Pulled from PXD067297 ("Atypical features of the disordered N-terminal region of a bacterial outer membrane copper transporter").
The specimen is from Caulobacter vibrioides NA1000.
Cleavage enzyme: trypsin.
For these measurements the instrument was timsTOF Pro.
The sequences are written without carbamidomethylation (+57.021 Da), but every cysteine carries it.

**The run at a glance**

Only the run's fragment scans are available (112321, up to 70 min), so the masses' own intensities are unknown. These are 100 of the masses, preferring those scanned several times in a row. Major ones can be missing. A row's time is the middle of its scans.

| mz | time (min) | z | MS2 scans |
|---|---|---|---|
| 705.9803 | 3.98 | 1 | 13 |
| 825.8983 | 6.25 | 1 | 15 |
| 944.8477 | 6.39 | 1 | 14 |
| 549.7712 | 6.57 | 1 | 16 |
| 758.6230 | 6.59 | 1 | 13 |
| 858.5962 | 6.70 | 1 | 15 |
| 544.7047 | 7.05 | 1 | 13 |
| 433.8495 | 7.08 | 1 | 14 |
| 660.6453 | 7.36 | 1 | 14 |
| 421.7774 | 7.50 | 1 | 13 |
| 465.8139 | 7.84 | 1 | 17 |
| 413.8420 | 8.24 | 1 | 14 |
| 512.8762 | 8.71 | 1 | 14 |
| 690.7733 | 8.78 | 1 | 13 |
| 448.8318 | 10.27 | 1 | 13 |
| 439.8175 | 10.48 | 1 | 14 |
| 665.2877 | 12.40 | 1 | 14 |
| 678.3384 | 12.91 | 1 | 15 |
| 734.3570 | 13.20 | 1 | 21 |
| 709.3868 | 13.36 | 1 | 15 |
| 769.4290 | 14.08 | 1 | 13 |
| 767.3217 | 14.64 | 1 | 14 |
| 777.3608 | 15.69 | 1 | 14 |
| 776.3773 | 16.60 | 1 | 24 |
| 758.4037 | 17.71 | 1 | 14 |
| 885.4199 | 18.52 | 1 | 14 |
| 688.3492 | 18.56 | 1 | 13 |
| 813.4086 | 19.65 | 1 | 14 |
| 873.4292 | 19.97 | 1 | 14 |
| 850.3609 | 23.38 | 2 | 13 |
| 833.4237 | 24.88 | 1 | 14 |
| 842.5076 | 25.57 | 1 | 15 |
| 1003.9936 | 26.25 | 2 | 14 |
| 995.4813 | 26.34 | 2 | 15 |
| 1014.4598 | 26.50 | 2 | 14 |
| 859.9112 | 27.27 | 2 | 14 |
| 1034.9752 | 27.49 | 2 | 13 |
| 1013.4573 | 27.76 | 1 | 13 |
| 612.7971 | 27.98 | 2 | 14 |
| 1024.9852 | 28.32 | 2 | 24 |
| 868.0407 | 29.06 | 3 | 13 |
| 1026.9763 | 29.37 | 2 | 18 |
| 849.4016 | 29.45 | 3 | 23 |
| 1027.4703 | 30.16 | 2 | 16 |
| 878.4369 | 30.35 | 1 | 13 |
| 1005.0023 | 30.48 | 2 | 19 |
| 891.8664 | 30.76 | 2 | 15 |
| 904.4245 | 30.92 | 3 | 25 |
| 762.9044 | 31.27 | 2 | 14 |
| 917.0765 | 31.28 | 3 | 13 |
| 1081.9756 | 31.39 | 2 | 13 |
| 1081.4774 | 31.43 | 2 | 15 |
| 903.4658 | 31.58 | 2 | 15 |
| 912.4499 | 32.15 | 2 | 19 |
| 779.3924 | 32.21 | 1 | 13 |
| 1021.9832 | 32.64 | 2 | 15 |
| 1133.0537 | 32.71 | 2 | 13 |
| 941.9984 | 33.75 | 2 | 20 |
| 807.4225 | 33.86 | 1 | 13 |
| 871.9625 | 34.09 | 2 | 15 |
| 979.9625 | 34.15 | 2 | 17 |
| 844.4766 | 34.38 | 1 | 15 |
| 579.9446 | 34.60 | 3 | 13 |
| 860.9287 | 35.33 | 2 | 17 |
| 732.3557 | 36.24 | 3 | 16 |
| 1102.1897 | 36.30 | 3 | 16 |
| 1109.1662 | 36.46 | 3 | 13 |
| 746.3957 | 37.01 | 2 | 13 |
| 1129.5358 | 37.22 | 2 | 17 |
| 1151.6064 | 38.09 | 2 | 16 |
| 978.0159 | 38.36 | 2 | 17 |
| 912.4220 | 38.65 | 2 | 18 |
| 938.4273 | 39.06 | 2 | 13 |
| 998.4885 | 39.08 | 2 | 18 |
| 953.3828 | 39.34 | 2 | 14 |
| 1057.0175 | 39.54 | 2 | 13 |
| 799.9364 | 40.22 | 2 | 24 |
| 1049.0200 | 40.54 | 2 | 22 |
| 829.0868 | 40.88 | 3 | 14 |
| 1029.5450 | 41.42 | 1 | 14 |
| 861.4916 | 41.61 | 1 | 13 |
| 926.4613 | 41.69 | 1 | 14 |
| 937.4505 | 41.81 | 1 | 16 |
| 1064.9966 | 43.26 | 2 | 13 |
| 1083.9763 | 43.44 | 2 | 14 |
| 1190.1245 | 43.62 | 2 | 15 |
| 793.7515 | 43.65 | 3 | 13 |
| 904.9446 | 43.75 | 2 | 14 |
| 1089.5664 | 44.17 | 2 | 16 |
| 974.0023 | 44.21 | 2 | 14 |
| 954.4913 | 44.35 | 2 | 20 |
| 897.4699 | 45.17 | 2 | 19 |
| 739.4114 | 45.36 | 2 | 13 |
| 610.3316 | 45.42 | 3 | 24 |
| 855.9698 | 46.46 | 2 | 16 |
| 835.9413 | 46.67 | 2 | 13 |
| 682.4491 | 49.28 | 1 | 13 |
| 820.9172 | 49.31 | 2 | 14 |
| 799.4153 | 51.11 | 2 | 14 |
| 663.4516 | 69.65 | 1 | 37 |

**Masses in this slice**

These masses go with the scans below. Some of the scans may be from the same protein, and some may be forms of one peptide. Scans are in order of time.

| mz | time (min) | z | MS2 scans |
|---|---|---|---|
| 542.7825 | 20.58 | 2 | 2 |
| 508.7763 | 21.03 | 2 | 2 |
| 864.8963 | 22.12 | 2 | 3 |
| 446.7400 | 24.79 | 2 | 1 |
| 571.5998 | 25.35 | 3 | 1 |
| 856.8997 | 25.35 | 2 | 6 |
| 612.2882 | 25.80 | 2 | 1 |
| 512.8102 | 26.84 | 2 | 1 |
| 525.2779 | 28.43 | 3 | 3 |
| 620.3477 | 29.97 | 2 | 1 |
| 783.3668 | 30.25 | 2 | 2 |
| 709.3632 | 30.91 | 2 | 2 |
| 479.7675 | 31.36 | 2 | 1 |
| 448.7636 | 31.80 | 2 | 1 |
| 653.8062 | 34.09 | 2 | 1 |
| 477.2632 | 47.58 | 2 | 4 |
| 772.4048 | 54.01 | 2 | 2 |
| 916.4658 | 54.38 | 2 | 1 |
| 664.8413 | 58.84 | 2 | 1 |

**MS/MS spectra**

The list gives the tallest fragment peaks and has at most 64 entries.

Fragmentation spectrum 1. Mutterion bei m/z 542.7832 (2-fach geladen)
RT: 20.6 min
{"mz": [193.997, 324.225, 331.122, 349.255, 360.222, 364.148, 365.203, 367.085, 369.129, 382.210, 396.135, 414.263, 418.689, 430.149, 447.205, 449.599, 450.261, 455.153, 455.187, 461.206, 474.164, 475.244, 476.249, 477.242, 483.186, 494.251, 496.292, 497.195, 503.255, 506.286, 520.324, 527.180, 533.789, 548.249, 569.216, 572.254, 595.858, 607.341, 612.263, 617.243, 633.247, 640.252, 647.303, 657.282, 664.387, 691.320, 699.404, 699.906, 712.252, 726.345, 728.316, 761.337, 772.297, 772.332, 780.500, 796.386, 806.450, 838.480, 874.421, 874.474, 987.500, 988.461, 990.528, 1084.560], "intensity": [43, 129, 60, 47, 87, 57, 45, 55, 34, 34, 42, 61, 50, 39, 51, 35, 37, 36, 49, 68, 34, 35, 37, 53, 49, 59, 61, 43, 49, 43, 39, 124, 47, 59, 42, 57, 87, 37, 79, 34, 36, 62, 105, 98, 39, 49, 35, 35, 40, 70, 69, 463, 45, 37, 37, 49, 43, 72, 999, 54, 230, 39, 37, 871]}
Best hit: PILNGDDAAAK
Match confidence: almost certain, 99%
Ions assigned: 324.225 [b_3], 360.222 [y_4], 475.244 [y_5], 494.251 [y_10^2], 572.254 [y_6-H2O], 647.303 [y_7], 761.337 [y_8], 796.386 [b_8], 874.421 [y_9], 987.500 [y_10], 1084.560 [p]

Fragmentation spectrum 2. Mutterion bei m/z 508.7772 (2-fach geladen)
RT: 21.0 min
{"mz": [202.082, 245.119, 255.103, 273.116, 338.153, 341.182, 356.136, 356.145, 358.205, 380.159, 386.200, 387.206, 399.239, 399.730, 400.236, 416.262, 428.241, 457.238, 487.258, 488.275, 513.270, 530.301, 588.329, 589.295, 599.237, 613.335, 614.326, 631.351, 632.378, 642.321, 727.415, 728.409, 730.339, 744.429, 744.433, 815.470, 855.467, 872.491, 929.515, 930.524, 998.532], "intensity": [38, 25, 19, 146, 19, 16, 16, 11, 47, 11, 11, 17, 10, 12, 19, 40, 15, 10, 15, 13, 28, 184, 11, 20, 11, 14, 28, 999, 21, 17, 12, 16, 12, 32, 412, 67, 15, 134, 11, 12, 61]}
Best hit: SGGAITNQLR
Match confidence: almost certain, 99%
Ions assigned: 202.082 [b_3], 273.116 [b_4], 358.205 [a_5], 386.200 [b_5], 399.239 [y_3-NH3], 399.730 [y_7-NH3^2], 416.262 [y_3], 428.241 [y_8-NH3^2], 457.238 [int ITNQ], 487.258 [b_6], 513.270 [y_4-NH3], 530.301 [y_4], 613.335 [y_5-H2O], 614.326 [y_5-NH3], 631.351 [y_5], 727.415 [y_6-NH3], 744.433 [y_6], 815.470 [y_7], 855.467 [y_8-NH3], 872.491 [y_8], 929.515 [y_9], 930.524 [y_9+i]

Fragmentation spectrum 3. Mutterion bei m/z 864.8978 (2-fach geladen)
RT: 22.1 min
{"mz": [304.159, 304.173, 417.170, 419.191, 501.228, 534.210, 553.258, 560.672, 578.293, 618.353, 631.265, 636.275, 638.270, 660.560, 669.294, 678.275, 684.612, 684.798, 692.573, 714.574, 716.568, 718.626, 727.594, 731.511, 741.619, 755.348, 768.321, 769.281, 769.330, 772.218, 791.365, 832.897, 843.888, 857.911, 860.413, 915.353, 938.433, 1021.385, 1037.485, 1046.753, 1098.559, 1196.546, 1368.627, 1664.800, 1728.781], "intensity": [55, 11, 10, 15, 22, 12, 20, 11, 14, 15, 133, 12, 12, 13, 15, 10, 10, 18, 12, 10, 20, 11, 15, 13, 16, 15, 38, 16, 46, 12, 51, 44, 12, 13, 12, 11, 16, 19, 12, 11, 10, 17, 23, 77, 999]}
Best hit: TM[Oxidation]LGDTGVAVHPDDER
Match confidence: highly likely, 85%
Ions assigned: 304.159 [y_2], 419.191 [b_4], 534.210 [y_4], 631.265 [y_5], 768.321 [y_6], 791.365 [b_8], 938.433 [y_8], 1037.485 [y_9], 1728.781 [p]

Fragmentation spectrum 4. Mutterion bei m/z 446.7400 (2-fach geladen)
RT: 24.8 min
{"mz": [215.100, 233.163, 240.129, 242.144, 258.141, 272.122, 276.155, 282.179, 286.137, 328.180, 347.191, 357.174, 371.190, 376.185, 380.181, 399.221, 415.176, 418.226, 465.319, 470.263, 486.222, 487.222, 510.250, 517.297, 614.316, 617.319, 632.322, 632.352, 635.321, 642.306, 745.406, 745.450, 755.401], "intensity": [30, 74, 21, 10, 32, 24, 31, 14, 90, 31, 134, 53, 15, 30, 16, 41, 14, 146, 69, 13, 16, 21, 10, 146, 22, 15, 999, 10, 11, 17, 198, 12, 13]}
Best hit: FIDVAAEK
Match confidence: almost certain, 99%
Ions assigned: 215.100 [int DV], 233.163 [a_2], 258.141 [y_2-H2O], 272.122 [int AAE], 276.155 [y_2], 286.137 [int DVA], 347.191 [y_3], 357.174 [int DVAA], 371.190 [int VAAE], 376.185 [b_3], 399.221 [int IDVA], 418.226 [y_4], 517.297 [y_5], 614.316 [y_6-H2O], 632.322 [y_6], 745.406 [y_7]

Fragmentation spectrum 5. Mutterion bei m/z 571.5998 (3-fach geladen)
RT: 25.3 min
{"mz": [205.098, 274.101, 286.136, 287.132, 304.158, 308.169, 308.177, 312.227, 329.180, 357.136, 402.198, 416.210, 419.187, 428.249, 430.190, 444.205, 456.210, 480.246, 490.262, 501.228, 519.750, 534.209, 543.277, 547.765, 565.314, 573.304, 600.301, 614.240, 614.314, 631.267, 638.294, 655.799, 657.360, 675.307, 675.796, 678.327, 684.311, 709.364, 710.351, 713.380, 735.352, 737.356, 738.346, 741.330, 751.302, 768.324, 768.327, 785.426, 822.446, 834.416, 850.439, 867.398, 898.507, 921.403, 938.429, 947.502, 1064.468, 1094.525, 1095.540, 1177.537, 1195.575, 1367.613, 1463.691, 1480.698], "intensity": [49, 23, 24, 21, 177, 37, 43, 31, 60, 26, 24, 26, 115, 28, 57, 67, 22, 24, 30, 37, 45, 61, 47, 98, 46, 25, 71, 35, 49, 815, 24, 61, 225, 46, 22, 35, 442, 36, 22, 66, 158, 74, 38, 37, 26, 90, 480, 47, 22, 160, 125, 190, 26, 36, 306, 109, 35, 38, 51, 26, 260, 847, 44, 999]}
Relative to scan 3, this peptide measures about 16.00 Da lighter. Shared peaks include that scan's y_2, y_4, y_5, y_6 and y_8.
Best hit: TMLGDTGVAVHPDDER
Match confidence: almost certain, 99%
Ions assigned: 205.098 [a_2], 274.101 [int GDT], 286.136 [int LGD], 287.132 [y_2-NH3], 304.158 [y_2], 308.169 [int AVH], 329.180 [int TGVA], 419.187 [y_3], 534.209 [y_4], 547.765 [y_10^2], 614.240 [y_5-NH3], 631.267 [y_5], 655.799 [y_12^2], 675.307 [y_13-H2O^2], 675.796 [y_13-NH3^2], 684.311 [y_13^2], 751.302 [y_6-NH3], 768.327 [y_6], 867.398 [y_7], 921.403 [y_8-NH3], 938.429 [y_8], 1094.525 [y_10], 1177.537 [y_11-H2O], 1195.575 [y_11], 1367.613 [y_13], 1463.691 [y_14-NH3], 1480.698 [y_14]

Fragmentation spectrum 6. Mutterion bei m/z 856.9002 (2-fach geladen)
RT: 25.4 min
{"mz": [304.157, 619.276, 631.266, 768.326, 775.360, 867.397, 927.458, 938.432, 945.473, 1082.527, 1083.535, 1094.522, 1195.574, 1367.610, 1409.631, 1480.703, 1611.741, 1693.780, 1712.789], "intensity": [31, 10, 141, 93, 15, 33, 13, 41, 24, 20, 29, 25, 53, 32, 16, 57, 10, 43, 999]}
The same neutral mass as scan 5, in a different charge state and at about the same time. Recurring here: that scan's y_5, y_6, y_7, y_8, y_10, y_11, y_13 and y_14.
Best hit: TMLGDTGVAVHPDDER
Match confidence: almost certain, 99%
Ions assigned: 304.157 [y_2], 619.276 [b_6], 631.266 [y_5], 768.326 [y_6], 775.360 [b_8], 867.397 [y_7], 927.458 [b_10-H2O], 938.432 [y_8], 945.473 [b_10], 1082.527 [b_11], 1094.522 [y_10], 1195.574 [y_11], 1367.610 [y_13], 1409.631 [b_14], 1480.703 [y_14], 1611.741 [y_15], 1712.789 [p]

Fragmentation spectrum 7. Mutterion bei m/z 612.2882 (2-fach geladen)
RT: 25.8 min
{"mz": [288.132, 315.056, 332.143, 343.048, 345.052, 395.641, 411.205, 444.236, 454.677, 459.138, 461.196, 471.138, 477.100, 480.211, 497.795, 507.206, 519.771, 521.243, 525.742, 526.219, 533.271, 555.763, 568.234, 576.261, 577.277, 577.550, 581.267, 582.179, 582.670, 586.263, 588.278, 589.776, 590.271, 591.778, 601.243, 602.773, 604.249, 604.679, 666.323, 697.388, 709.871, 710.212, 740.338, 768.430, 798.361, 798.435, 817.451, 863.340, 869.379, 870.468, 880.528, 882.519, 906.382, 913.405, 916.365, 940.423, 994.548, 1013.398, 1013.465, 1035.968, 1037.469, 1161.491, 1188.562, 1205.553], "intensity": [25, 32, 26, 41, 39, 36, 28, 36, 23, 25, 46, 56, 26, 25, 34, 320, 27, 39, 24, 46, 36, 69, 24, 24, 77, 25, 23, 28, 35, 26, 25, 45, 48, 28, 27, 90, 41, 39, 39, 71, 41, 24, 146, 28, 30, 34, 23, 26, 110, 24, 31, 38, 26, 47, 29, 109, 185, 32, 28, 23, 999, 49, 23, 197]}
Best hit: SVPAEYVGMDR
Match confidence: almost certain, 99%
Ions assigned: 577.277 [y_5], 740.338 [y_6], 869.379 [y_7], 940.423 [y_8], 1037.469 [y_9]

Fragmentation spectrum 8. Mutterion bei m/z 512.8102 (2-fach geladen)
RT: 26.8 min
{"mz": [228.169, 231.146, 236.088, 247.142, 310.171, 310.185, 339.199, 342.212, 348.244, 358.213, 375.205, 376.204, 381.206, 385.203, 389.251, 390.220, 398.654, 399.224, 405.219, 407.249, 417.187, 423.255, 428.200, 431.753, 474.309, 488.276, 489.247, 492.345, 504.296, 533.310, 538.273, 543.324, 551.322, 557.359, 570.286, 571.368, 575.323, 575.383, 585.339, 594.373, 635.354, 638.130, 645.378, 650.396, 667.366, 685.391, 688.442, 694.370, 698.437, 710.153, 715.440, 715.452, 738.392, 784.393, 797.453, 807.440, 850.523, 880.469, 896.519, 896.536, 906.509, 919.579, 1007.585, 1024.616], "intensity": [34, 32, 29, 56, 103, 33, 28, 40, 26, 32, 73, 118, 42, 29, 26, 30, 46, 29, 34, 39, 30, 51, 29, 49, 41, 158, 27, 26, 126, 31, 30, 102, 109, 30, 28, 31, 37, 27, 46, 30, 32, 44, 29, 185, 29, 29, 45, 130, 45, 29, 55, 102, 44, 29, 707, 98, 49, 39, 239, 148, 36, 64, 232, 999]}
Best hit: KVFVQLYK
Match confidence: almost certain, 99%
Ions assigned: 228.169 [b_2], 310.171 [y_2], 358.213 [b_3-NH3], 399.224 [y_6^2], 423.255 [y_3], 474.309 [b_4], 504.296 [p-NH3^2], 533.310 [y_4-H2O], 551.322 [y_4], 585.339 [b_5-NH3], 650.396 [y_5], 698.437 [b_6-NH3], 715.452 [b_6], 797.453 [y_6], 896.519 [y_7], 1024.616 [p]

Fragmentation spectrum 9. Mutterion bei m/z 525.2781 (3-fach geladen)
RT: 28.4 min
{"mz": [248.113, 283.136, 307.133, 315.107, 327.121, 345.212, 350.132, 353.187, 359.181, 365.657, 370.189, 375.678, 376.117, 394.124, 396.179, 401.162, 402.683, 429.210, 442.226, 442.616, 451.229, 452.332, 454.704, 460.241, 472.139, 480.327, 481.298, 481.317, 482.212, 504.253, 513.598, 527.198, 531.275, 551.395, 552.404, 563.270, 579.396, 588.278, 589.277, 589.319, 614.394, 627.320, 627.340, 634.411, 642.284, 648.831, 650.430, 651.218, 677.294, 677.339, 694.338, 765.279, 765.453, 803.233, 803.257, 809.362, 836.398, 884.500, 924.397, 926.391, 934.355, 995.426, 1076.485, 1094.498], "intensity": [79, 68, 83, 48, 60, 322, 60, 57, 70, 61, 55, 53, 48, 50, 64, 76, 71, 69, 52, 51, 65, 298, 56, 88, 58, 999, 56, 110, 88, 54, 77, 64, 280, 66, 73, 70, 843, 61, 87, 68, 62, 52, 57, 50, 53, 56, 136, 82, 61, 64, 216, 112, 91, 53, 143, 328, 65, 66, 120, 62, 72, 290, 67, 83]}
Best hit: RIPIVADDYADPTK
Match confidence: almost certain, 99%
Ions assigned: 345.212 [y_3], 350.132 [int DYA], 394.124 [int DDY], 396.179 [y_7-H2O^2], 401.162 [int VADD], 442.226 [y_4-H2O], 452.332 [a_4], 460.241 [y_4], 480.327 [b_4], 531.275 [y_5], 579.396 [b_5], 650.430 [b_6], 694.338 [y_6], 765.453 [b_7], 809.362 [y_7], 924.397 [y_8], 995.426 [y_9], 1076.485 [y_10-H2O], 1094.498 [y_10]

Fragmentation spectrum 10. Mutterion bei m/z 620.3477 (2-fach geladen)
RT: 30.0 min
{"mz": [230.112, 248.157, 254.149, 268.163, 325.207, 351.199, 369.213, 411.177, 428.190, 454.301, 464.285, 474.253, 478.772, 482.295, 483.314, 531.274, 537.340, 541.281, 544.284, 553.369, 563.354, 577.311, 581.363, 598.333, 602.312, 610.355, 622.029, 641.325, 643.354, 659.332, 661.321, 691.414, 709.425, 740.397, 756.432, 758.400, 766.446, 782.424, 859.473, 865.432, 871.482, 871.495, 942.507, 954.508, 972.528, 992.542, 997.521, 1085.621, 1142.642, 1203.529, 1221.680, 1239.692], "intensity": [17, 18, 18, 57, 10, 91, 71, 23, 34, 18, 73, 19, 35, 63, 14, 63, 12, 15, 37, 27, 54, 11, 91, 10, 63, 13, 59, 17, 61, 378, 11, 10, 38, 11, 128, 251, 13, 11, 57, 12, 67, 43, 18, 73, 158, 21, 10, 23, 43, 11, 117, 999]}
Best hit: PGLTIVGAGPETK
Match confidence: almost certain, 99%
Ions assigned: 248.157 [y_2], 268.163 [b_3], 351.199 [b_4-H2O], 369.213 [b_4], 454.301 [a_5], 464.285 [b_5-H2O], 474.253 [y_4], 482.295 [b_5], 531.274 [y_5], 553.369 [a_6], 563.354 [b_6-H2O], 581.363 [b_6], 602.312 [y_6], 641.325 [y_7-H2O], 659.332 [y_7], 691.414 [b_8-H2O], 709.425 [b_8], 740.397 [y_8-H2O], 758.400 [y_8], 766.446 [b_9], 871.495 [y_9], 954.508 [y_10-H2O], 972.528 [y_10], 992.542 [b_11], 1085.621 [y_11], 1142.642 [y_12], 1239.692 [p]

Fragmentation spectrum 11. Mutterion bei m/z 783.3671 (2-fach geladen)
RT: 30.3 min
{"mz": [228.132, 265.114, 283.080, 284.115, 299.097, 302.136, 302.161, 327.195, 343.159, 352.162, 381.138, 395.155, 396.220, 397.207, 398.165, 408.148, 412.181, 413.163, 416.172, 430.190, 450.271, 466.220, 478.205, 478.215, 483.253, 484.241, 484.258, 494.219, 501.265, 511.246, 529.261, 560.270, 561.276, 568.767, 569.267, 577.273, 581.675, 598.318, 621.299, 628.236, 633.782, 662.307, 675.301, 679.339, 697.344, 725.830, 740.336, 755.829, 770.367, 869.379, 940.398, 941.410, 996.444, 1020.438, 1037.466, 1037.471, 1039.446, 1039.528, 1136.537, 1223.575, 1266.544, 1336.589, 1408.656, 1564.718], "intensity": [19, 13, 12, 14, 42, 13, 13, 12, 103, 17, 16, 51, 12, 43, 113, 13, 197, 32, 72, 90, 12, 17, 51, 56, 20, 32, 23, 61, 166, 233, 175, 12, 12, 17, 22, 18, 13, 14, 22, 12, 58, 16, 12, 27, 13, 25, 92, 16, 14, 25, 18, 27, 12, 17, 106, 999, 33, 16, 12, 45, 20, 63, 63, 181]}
Relative to scan 7, this peptide measures about 342.16 Da heavier. The peaks in common include scan 7's y_5, y_6, y_7 and y_9.
Best hit: LNDSVPAEYVGMDR
Match confidence: almost certain, 99%
Ions assigned: 228.132 [b_2], 302.136 [int DSV], 343.159 [b_3], 397.207 [int VPAE], 412.181 [b_4-H2O], 413.163 [b_4-NH3], 416.172 [int NDSV], 430.190 [b_4], 478.205 [y_4], 501.265 [a_5], 511.246 [b_5-H2O], 529.261 [b_5], 560.270 [y_10-NH3^2], 568.767 [y_10^2], 569.267 [y_10^2+i], 577.273 [y_5], 679.339 [b_7-H2O], 697.344 [b_7], 740.336 [y_6], 869.379 [y_7], 940.398 [y_8], 1020.438 [y_9-NH3], 1037.471 [y_9], 1136.537 [y_10], 1223.575 [y_11]

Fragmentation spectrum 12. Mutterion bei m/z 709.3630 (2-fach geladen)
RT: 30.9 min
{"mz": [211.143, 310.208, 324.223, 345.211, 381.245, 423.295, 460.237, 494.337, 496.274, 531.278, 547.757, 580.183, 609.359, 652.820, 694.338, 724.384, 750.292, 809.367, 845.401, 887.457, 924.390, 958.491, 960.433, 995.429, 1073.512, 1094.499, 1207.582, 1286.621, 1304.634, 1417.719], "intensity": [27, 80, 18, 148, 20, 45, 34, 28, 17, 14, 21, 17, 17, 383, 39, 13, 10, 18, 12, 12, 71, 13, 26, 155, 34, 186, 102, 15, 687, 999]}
Against scan 9, the neutral mass is about 156.10 Da lighter. Shared peaks include that scan's y_3, y_4, y_5, y_6, y_7, y_8, y_9 and y_10. Moved by the same mass: scan 9's b_4 to 324.223 (b_3 here), b_5 to 423.295 (b_4 here), b_6 to 494.337 (b_5 here), b_7 to 609.359 (b_6 here).
Best hit: IPIVADDYADPTK
Match confidence: almost certain, 99%
Ions assigned: 211.143 [b_2], 324.223 [b_3], 345.211 [y_3], 423.295 [b_4], 460.237 [y_4], 494.337 [b_5], 496.274 [int PIVAD], 531.278 [y_5], 547.757 [y_10^2], 609.359 [b_6], 652.820 [y_12^2], 694.338 [y_6], 724.384 [b_7], 809.367 [y_7], 887.457 [b_8], 924.390 [y_8], 958.491 [b_9], 995.429 [y_9], 1073.512 [b_10], 1094.499 [y_10], 1207.582 [y_11], 1286.621 [y_12-H2O], 1304.634 [y_12], 1417.719 [p]

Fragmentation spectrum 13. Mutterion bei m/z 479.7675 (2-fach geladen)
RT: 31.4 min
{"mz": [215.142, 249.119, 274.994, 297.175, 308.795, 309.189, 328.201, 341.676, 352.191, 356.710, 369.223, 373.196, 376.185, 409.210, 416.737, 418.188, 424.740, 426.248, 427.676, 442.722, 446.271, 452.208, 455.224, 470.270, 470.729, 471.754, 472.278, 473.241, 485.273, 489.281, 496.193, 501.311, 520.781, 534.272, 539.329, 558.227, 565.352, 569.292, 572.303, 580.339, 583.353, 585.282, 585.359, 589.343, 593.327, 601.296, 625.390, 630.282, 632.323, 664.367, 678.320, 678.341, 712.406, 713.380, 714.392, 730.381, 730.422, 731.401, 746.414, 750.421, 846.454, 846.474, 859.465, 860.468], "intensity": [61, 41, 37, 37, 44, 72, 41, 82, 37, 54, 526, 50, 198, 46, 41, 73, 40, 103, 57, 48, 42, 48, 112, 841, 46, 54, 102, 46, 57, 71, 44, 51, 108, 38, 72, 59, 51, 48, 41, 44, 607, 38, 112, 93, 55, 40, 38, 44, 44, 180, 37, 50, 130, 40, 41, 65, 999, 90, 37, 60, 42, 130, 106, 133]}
Best hit: VEFLTPPR
Match confidence: almost certain, 99%
Ions assigned: 356.710 [y_6-H2O^2], 369.223 [y_3], 376.185 [b_3], 470.270 [y_4], 572.303 [b_5-H2O], 583.353 [y_5], 712.406 [y_6-H2O], 730.422 [y_6], 859.465 [y_7]

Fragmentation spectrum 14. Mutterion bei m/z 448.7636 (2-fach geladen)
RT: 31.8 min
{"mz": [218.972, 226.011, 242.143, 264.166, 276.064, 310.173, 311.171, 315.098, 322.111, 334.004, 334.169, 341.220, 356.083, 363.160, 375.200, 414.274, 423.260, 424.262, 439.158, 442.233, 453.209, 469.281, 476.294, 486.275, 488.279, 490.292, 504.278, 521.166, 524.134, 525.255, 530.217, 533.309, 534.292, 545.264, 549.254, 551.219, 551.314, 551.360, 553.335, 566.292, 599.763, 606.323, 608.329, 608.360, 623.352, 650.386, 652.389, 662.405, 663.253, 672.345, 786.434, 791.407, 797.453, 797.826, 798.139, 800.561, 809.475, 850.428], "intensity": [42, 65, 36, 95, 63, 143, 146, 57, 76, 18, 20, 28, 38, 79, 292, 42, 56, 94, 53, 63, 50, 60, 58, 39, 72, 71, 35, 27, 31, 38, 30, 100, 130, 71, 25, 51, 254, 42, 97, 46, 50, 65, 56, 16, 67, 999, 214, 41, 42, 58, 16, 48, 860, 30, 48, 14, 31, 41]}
Compared with scan 8, this peptide measures about 128.09 Da lighter. The peaks in common include scan 8's y_2, y_3, y_4, y_5 and y_6.
Best hit: VFVQLYK
Match confidence: almost certain, 99%
Ions assigned: 310.173 [y_2], 341.220 [int VQL], 375.200 [int FVQ], 423.260 [y_3], 504.278 [int VQLY], 533.309 [y_4-H2O], 534.292 [y_4-NH3], 551.314 [y_4], 650.386 [y_5], 797.453 [y_6]

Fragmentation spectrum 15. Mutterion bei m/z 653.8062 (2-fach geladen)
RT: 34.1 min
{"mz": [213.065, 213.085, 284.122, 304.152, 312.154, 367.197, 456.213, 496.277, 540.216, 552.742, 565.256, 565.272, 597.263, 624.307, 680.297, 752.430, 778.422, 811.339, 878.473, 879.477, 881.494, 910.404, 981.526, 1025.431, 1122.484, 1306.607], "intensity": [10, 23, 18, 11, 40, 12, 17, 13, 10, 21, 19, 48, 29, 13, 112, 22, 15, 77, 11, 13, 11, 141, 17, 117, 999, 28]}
Best hit: LAPDVMDNFER
Match confidence: almost certain, 99%
Ions assigned: 213.085 [int PD], 284.122 [int APD], 312.154 [int PDV], 496.277 [b_5], 552.742 [y_9-H2O^2], 565.272 [y_4], 597.263 [y_10^2], 680.297 [y_5], 811.339 [y_6], 910.404 [y_7], 1025.431 [y_8], 1122.484 [y_9], 1306.607 [p]

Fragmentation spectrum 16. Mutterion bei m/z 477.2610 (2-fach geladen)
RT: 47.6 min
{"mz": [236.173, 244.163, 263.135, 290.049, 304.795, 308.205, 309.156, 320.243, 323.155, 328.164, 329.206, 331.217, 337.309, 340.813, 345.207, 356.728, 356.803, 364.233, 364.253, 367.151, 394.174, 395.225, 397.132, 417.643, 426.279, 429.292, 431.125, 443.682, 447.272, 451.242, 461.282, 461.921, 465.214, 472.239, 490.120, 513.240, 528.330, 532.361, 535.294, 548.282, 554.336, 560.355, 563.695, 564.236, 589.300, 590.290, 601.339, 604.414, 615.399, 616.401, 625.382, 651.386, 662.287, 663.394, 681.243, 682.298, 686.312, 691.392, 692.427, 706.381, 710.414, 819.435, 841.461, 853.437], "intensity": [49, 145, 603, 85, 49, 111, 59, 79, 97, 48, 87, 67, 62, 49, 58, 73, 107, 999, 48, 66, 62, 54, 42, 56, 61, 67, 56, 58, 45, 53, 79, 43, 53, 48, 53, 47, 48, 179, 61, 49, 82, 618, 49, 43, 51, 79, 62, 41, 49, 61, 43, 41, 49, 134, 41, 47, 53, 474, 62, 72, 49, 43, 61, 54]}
Best hit: LLHPVMPF
Match confidence: more likely than not, 70%
Ions assigned: 263.135 [y_2], 328.164 [int PVM], 364.233 [b_3], 394.174 [y_3], 461.282 [b_4], 560.355 [b_5], 590.290 [y_5], 663.394 [a_6], 691.392 [b_6]

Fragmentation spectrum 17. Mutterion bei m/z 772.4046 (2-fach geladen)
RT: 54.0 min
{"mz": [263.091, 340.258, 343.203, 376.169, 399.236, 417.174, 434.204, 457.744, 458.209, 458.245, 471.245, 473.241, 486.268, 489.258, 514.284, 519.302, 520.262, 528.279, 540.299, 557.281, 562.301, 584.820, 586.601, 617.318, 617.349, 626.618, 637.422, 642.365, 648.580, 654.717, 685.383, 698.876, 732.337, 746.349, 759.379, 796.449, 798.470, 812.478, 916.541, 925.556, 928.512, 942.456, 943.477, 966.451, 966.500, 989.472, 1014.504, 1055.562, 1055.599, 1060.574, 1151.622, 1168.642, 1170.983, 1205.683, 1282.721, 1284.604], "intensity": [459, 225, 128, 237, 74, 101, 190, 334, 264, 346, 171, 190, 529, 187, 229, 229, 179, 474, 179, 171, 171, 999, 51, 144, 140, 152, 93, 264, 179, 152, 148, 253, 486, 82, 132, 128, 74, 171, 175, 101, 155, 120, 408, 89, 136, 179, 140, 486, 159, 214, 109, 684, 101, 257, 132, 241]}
Best hit: SKGNVMDPLILIDE
Match confidence: almost certain, 99%
Ions assigned: 263.091 [y_2], 340.258 [int LIL], 376.169 [y_3], 399.236 [int KGNV], 471.245 [y_4-H2O], 486.268 [b_5], 489.258 [y_4], 528.279 [b_10^2], 584.820 [b_11^2], 617.318 [b_6], 698.876 [b_13^2], 732.337 [b_7], 812.478 [y_7], 942.456 [b_9], 1055.562 [b_10], 1151.622 [b_11-NH3], 1168.642 [b_11]

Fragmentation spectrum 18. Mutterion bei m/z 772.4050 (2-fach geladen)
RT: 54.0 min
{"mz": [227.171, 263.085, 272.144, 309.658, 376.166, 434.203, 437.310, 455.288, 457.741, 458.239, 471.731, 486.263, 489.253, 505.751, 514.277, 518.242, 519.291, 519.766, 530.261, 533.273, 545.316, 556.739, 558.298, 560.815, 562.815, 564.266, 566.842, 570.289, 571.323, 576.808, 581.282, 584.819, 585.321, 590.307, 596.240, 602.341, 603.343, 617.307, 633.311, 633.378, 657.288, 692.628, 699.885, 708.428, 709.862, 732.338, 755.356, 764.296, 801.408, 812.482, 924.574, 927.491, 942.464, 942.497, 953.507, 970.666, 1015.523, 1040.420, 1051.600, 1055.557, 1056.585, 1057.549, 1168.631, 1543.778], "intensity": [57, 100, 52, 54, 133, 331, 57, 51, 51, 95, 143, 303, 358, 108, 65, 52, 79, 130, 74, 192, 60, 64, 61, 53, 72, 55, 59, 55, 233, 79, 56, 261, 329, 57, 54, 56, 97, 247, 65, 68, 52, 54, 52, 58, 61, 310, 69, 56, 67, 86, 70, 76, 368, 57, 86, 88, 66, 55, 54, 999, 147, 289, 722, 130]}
The same precursor as scan 17 and at about the same time. The peaks in common include scan 17's b_9, b_10, b_11, b_11^2, y_2, y_3, y_4 and y_7.
Best hit: SKGNVMDPLILIDE
Match confidence: almost certain, 99%
Ions assigned: 227.171 [int LI], 263.085 [y_2], 376.166 [y_3], 437.310 [int PLIL], 471.731 [b_9^2], 486.263 [b_5], 489.253 [y_4], 519.766 [b_10-NH3^2], 584.819 [b_11^2], 585.321 [b_11^2+i], 602.341 [y_5], 617.307 [b_6], 732.338 [b_7], 812.482 [y_7], 927.491 [y_8], 942.464 [b_9], 1055.557 [b_10], 1168.631 [b_11]

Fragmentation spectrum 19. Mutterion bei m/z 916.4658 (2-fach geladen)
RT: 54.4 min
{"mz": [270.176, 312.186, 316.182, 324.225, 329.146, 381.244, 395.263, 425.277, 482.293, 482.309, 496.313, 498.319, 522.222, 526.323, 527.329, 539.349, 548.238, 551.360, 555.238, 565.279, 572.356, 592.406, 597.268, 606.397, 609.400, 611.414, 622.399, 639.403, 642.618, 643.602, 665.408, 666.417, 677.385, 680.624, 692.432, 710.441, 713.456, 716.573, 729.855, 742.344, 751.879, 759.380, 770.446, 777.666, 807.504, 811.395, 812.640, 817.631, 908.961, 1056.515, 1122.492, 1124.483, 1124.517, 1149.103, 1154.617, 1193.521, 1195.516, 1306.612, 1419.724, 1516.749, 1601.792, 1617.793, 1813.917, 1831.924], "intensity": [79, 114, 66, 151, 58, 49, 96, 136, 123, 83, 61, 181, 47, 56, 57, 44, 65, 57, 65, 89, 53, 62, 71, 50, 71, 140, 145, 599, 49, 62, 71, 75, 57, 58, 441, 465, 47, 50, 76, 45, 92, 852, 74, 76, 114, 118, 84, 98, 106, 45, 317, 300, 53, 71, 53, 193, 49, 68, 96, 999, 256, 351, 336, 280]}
Compared with scan 15, the neutral mass is about 525.32 Da heavier. The peaks in common include that scan's y_4, y_9 and y_10^2.
Best hit: TLTPLLAPDVMDNFER
Match confidence: highly likely, 85%
Ions assigned: 316.182 [b_3], 324.225 [int PLL], 395.263 [int PLLA], 425.277 [int LTPL], 526.323 [b_5], 548.238 [y_4-NH3], 565.279 [y_4], 597.268 [y_10^2], 611.414 [a_6], 639.403 [b_6], 692.432 [b_7-H2O], 710.441 [b_7], 807.504 [b_8], 1122.492 [y_9], 1193.521 [y_10], 1306.612 [y_11], 1516.749 [y_13], 1617.793 [y_14], 1831.924 [p]

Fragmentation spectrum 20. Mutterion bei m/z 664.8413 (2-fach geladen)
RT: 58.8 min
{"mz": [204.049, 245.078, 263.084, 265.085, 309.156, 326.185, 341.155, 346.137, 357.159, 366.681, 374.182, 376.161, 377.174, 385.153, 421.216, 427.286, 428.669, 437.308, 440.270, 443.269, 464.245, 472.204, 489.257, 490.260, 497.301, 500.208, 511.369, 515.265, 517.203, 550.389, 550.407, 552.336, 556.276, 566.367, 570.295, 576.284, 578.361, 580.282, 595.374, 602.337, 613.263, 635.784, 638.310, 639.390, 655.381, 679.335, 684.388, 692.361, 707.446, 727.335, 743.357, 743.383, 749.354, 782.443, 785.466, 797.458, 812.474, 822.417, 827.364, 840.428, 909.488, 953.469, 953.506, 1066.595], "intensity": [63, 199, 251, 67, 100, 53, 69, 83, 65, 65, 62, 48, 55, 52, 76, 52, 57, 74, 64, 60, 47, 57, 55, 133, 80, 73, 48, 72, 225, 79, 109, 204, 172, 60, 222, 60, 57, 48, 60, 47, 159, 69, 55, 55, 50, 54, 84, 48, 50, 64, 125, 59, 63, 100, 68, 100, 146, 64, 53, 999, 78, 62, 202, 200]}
Compared with scan 17, the neutral mass is about 215.13 Da lighter. Shared peaks include that scan's y_2, y_4 and y_7. Shifted by that mass: that scan's b_7 to 517.203 (b_5 here), b_9 to 727.335 (b_7 here), b_10 to 840.428 (b_8 here), b_11 to 953.506 (b_9 here).
Best hit: GNVMDPLILIDE
Match confidence: more likely than not, 75%
Ions assigned: 245.078 [y_2-H2O], 263.084 [y_2], 385.153 [b_4-NH3], 437.308 [int PLIL], 489.257 [y_4], 517.203 [b_5], 602.337 [y_5], 727.335 [b_7], 812.474 [y_7], 822.417 [b_8-H2O], 840.428 [b_8], 909.488 [y_8-H2O], 953.506 [b_9], 1066.595 [b_10]

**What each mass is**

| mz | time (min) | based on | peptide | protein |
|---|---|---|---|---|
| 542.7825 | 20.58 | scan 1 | PILNGDDAAAK | valS |
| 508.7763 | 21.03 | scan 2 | SGGAITNQLR | valS |
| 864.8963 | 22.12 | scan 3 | TM[Oxidation]LGDTGVAVHPDDER | valS |
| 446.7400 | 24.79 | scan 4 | FIDVAAEK | valS |
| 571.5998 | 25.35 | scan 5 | TMLGDTGVAVHPDDER | valS |
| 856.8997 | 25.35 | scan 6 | TMLGDTGVAVHPDDER | valS |
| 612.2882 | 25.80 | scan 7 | SVPAEYVGMDR | valS |
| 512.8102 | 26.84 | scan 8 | KVFVQLYK | valS |
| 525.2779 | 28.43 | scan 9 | RIPIVADDYADPTK | valS |
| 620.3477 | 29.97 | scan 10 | PGLTIVGAGPETK | valS |
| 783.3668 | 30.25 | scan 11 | LNDSVPAEYVGMDR | valS |
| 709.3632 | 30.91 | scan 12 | IPIVADDYADPTK | valS |
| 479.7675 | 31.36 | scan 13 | VEFLTPPR | Tim44-like domain protein (A0A0H3CE89) |
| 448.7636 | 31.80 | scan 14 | VFVQLYK | valS |
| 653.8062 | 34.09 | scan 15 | LAPDVMDNFER | Tim44-like domain protein (A0A0H3CE89) |
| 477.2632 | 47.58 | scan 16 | LLHPVMPF (uncertain) | valS, if the peptide is right |
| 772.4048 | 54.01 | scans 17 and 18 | SKGNVMDPLILIDE | valS |
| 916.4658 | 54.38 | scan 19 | TLTPLLAPDVMDNFER | Tim44-like domain protein (A0A0H3CE89) |
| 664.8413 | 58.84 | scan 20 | GNVMDPLILIDE (uncertain) | valS, if the peptide is right |

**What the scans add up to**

- Scans 1, 2, 3, 4, 5, 6, 7, 8, 9, 10, 11, 12, 14, 17 and 18: 12 peptides of Valine--tRNA ligase (valS, Q9A8N3). These scans cover residues 122-131, 156-163, 241-256, 273-286, 322-335, 552-565, 678-688, 778-790 and 836-843 of its 906 residues. Scans 16 and 20 may belong here too.
- Scans 13, 15 and 19: 3 peptides of Tim44-like domain protein (CCNA_03857, A0A0H3CE89). These scans cover residues 97-112 and 126-133 of its 200 residues.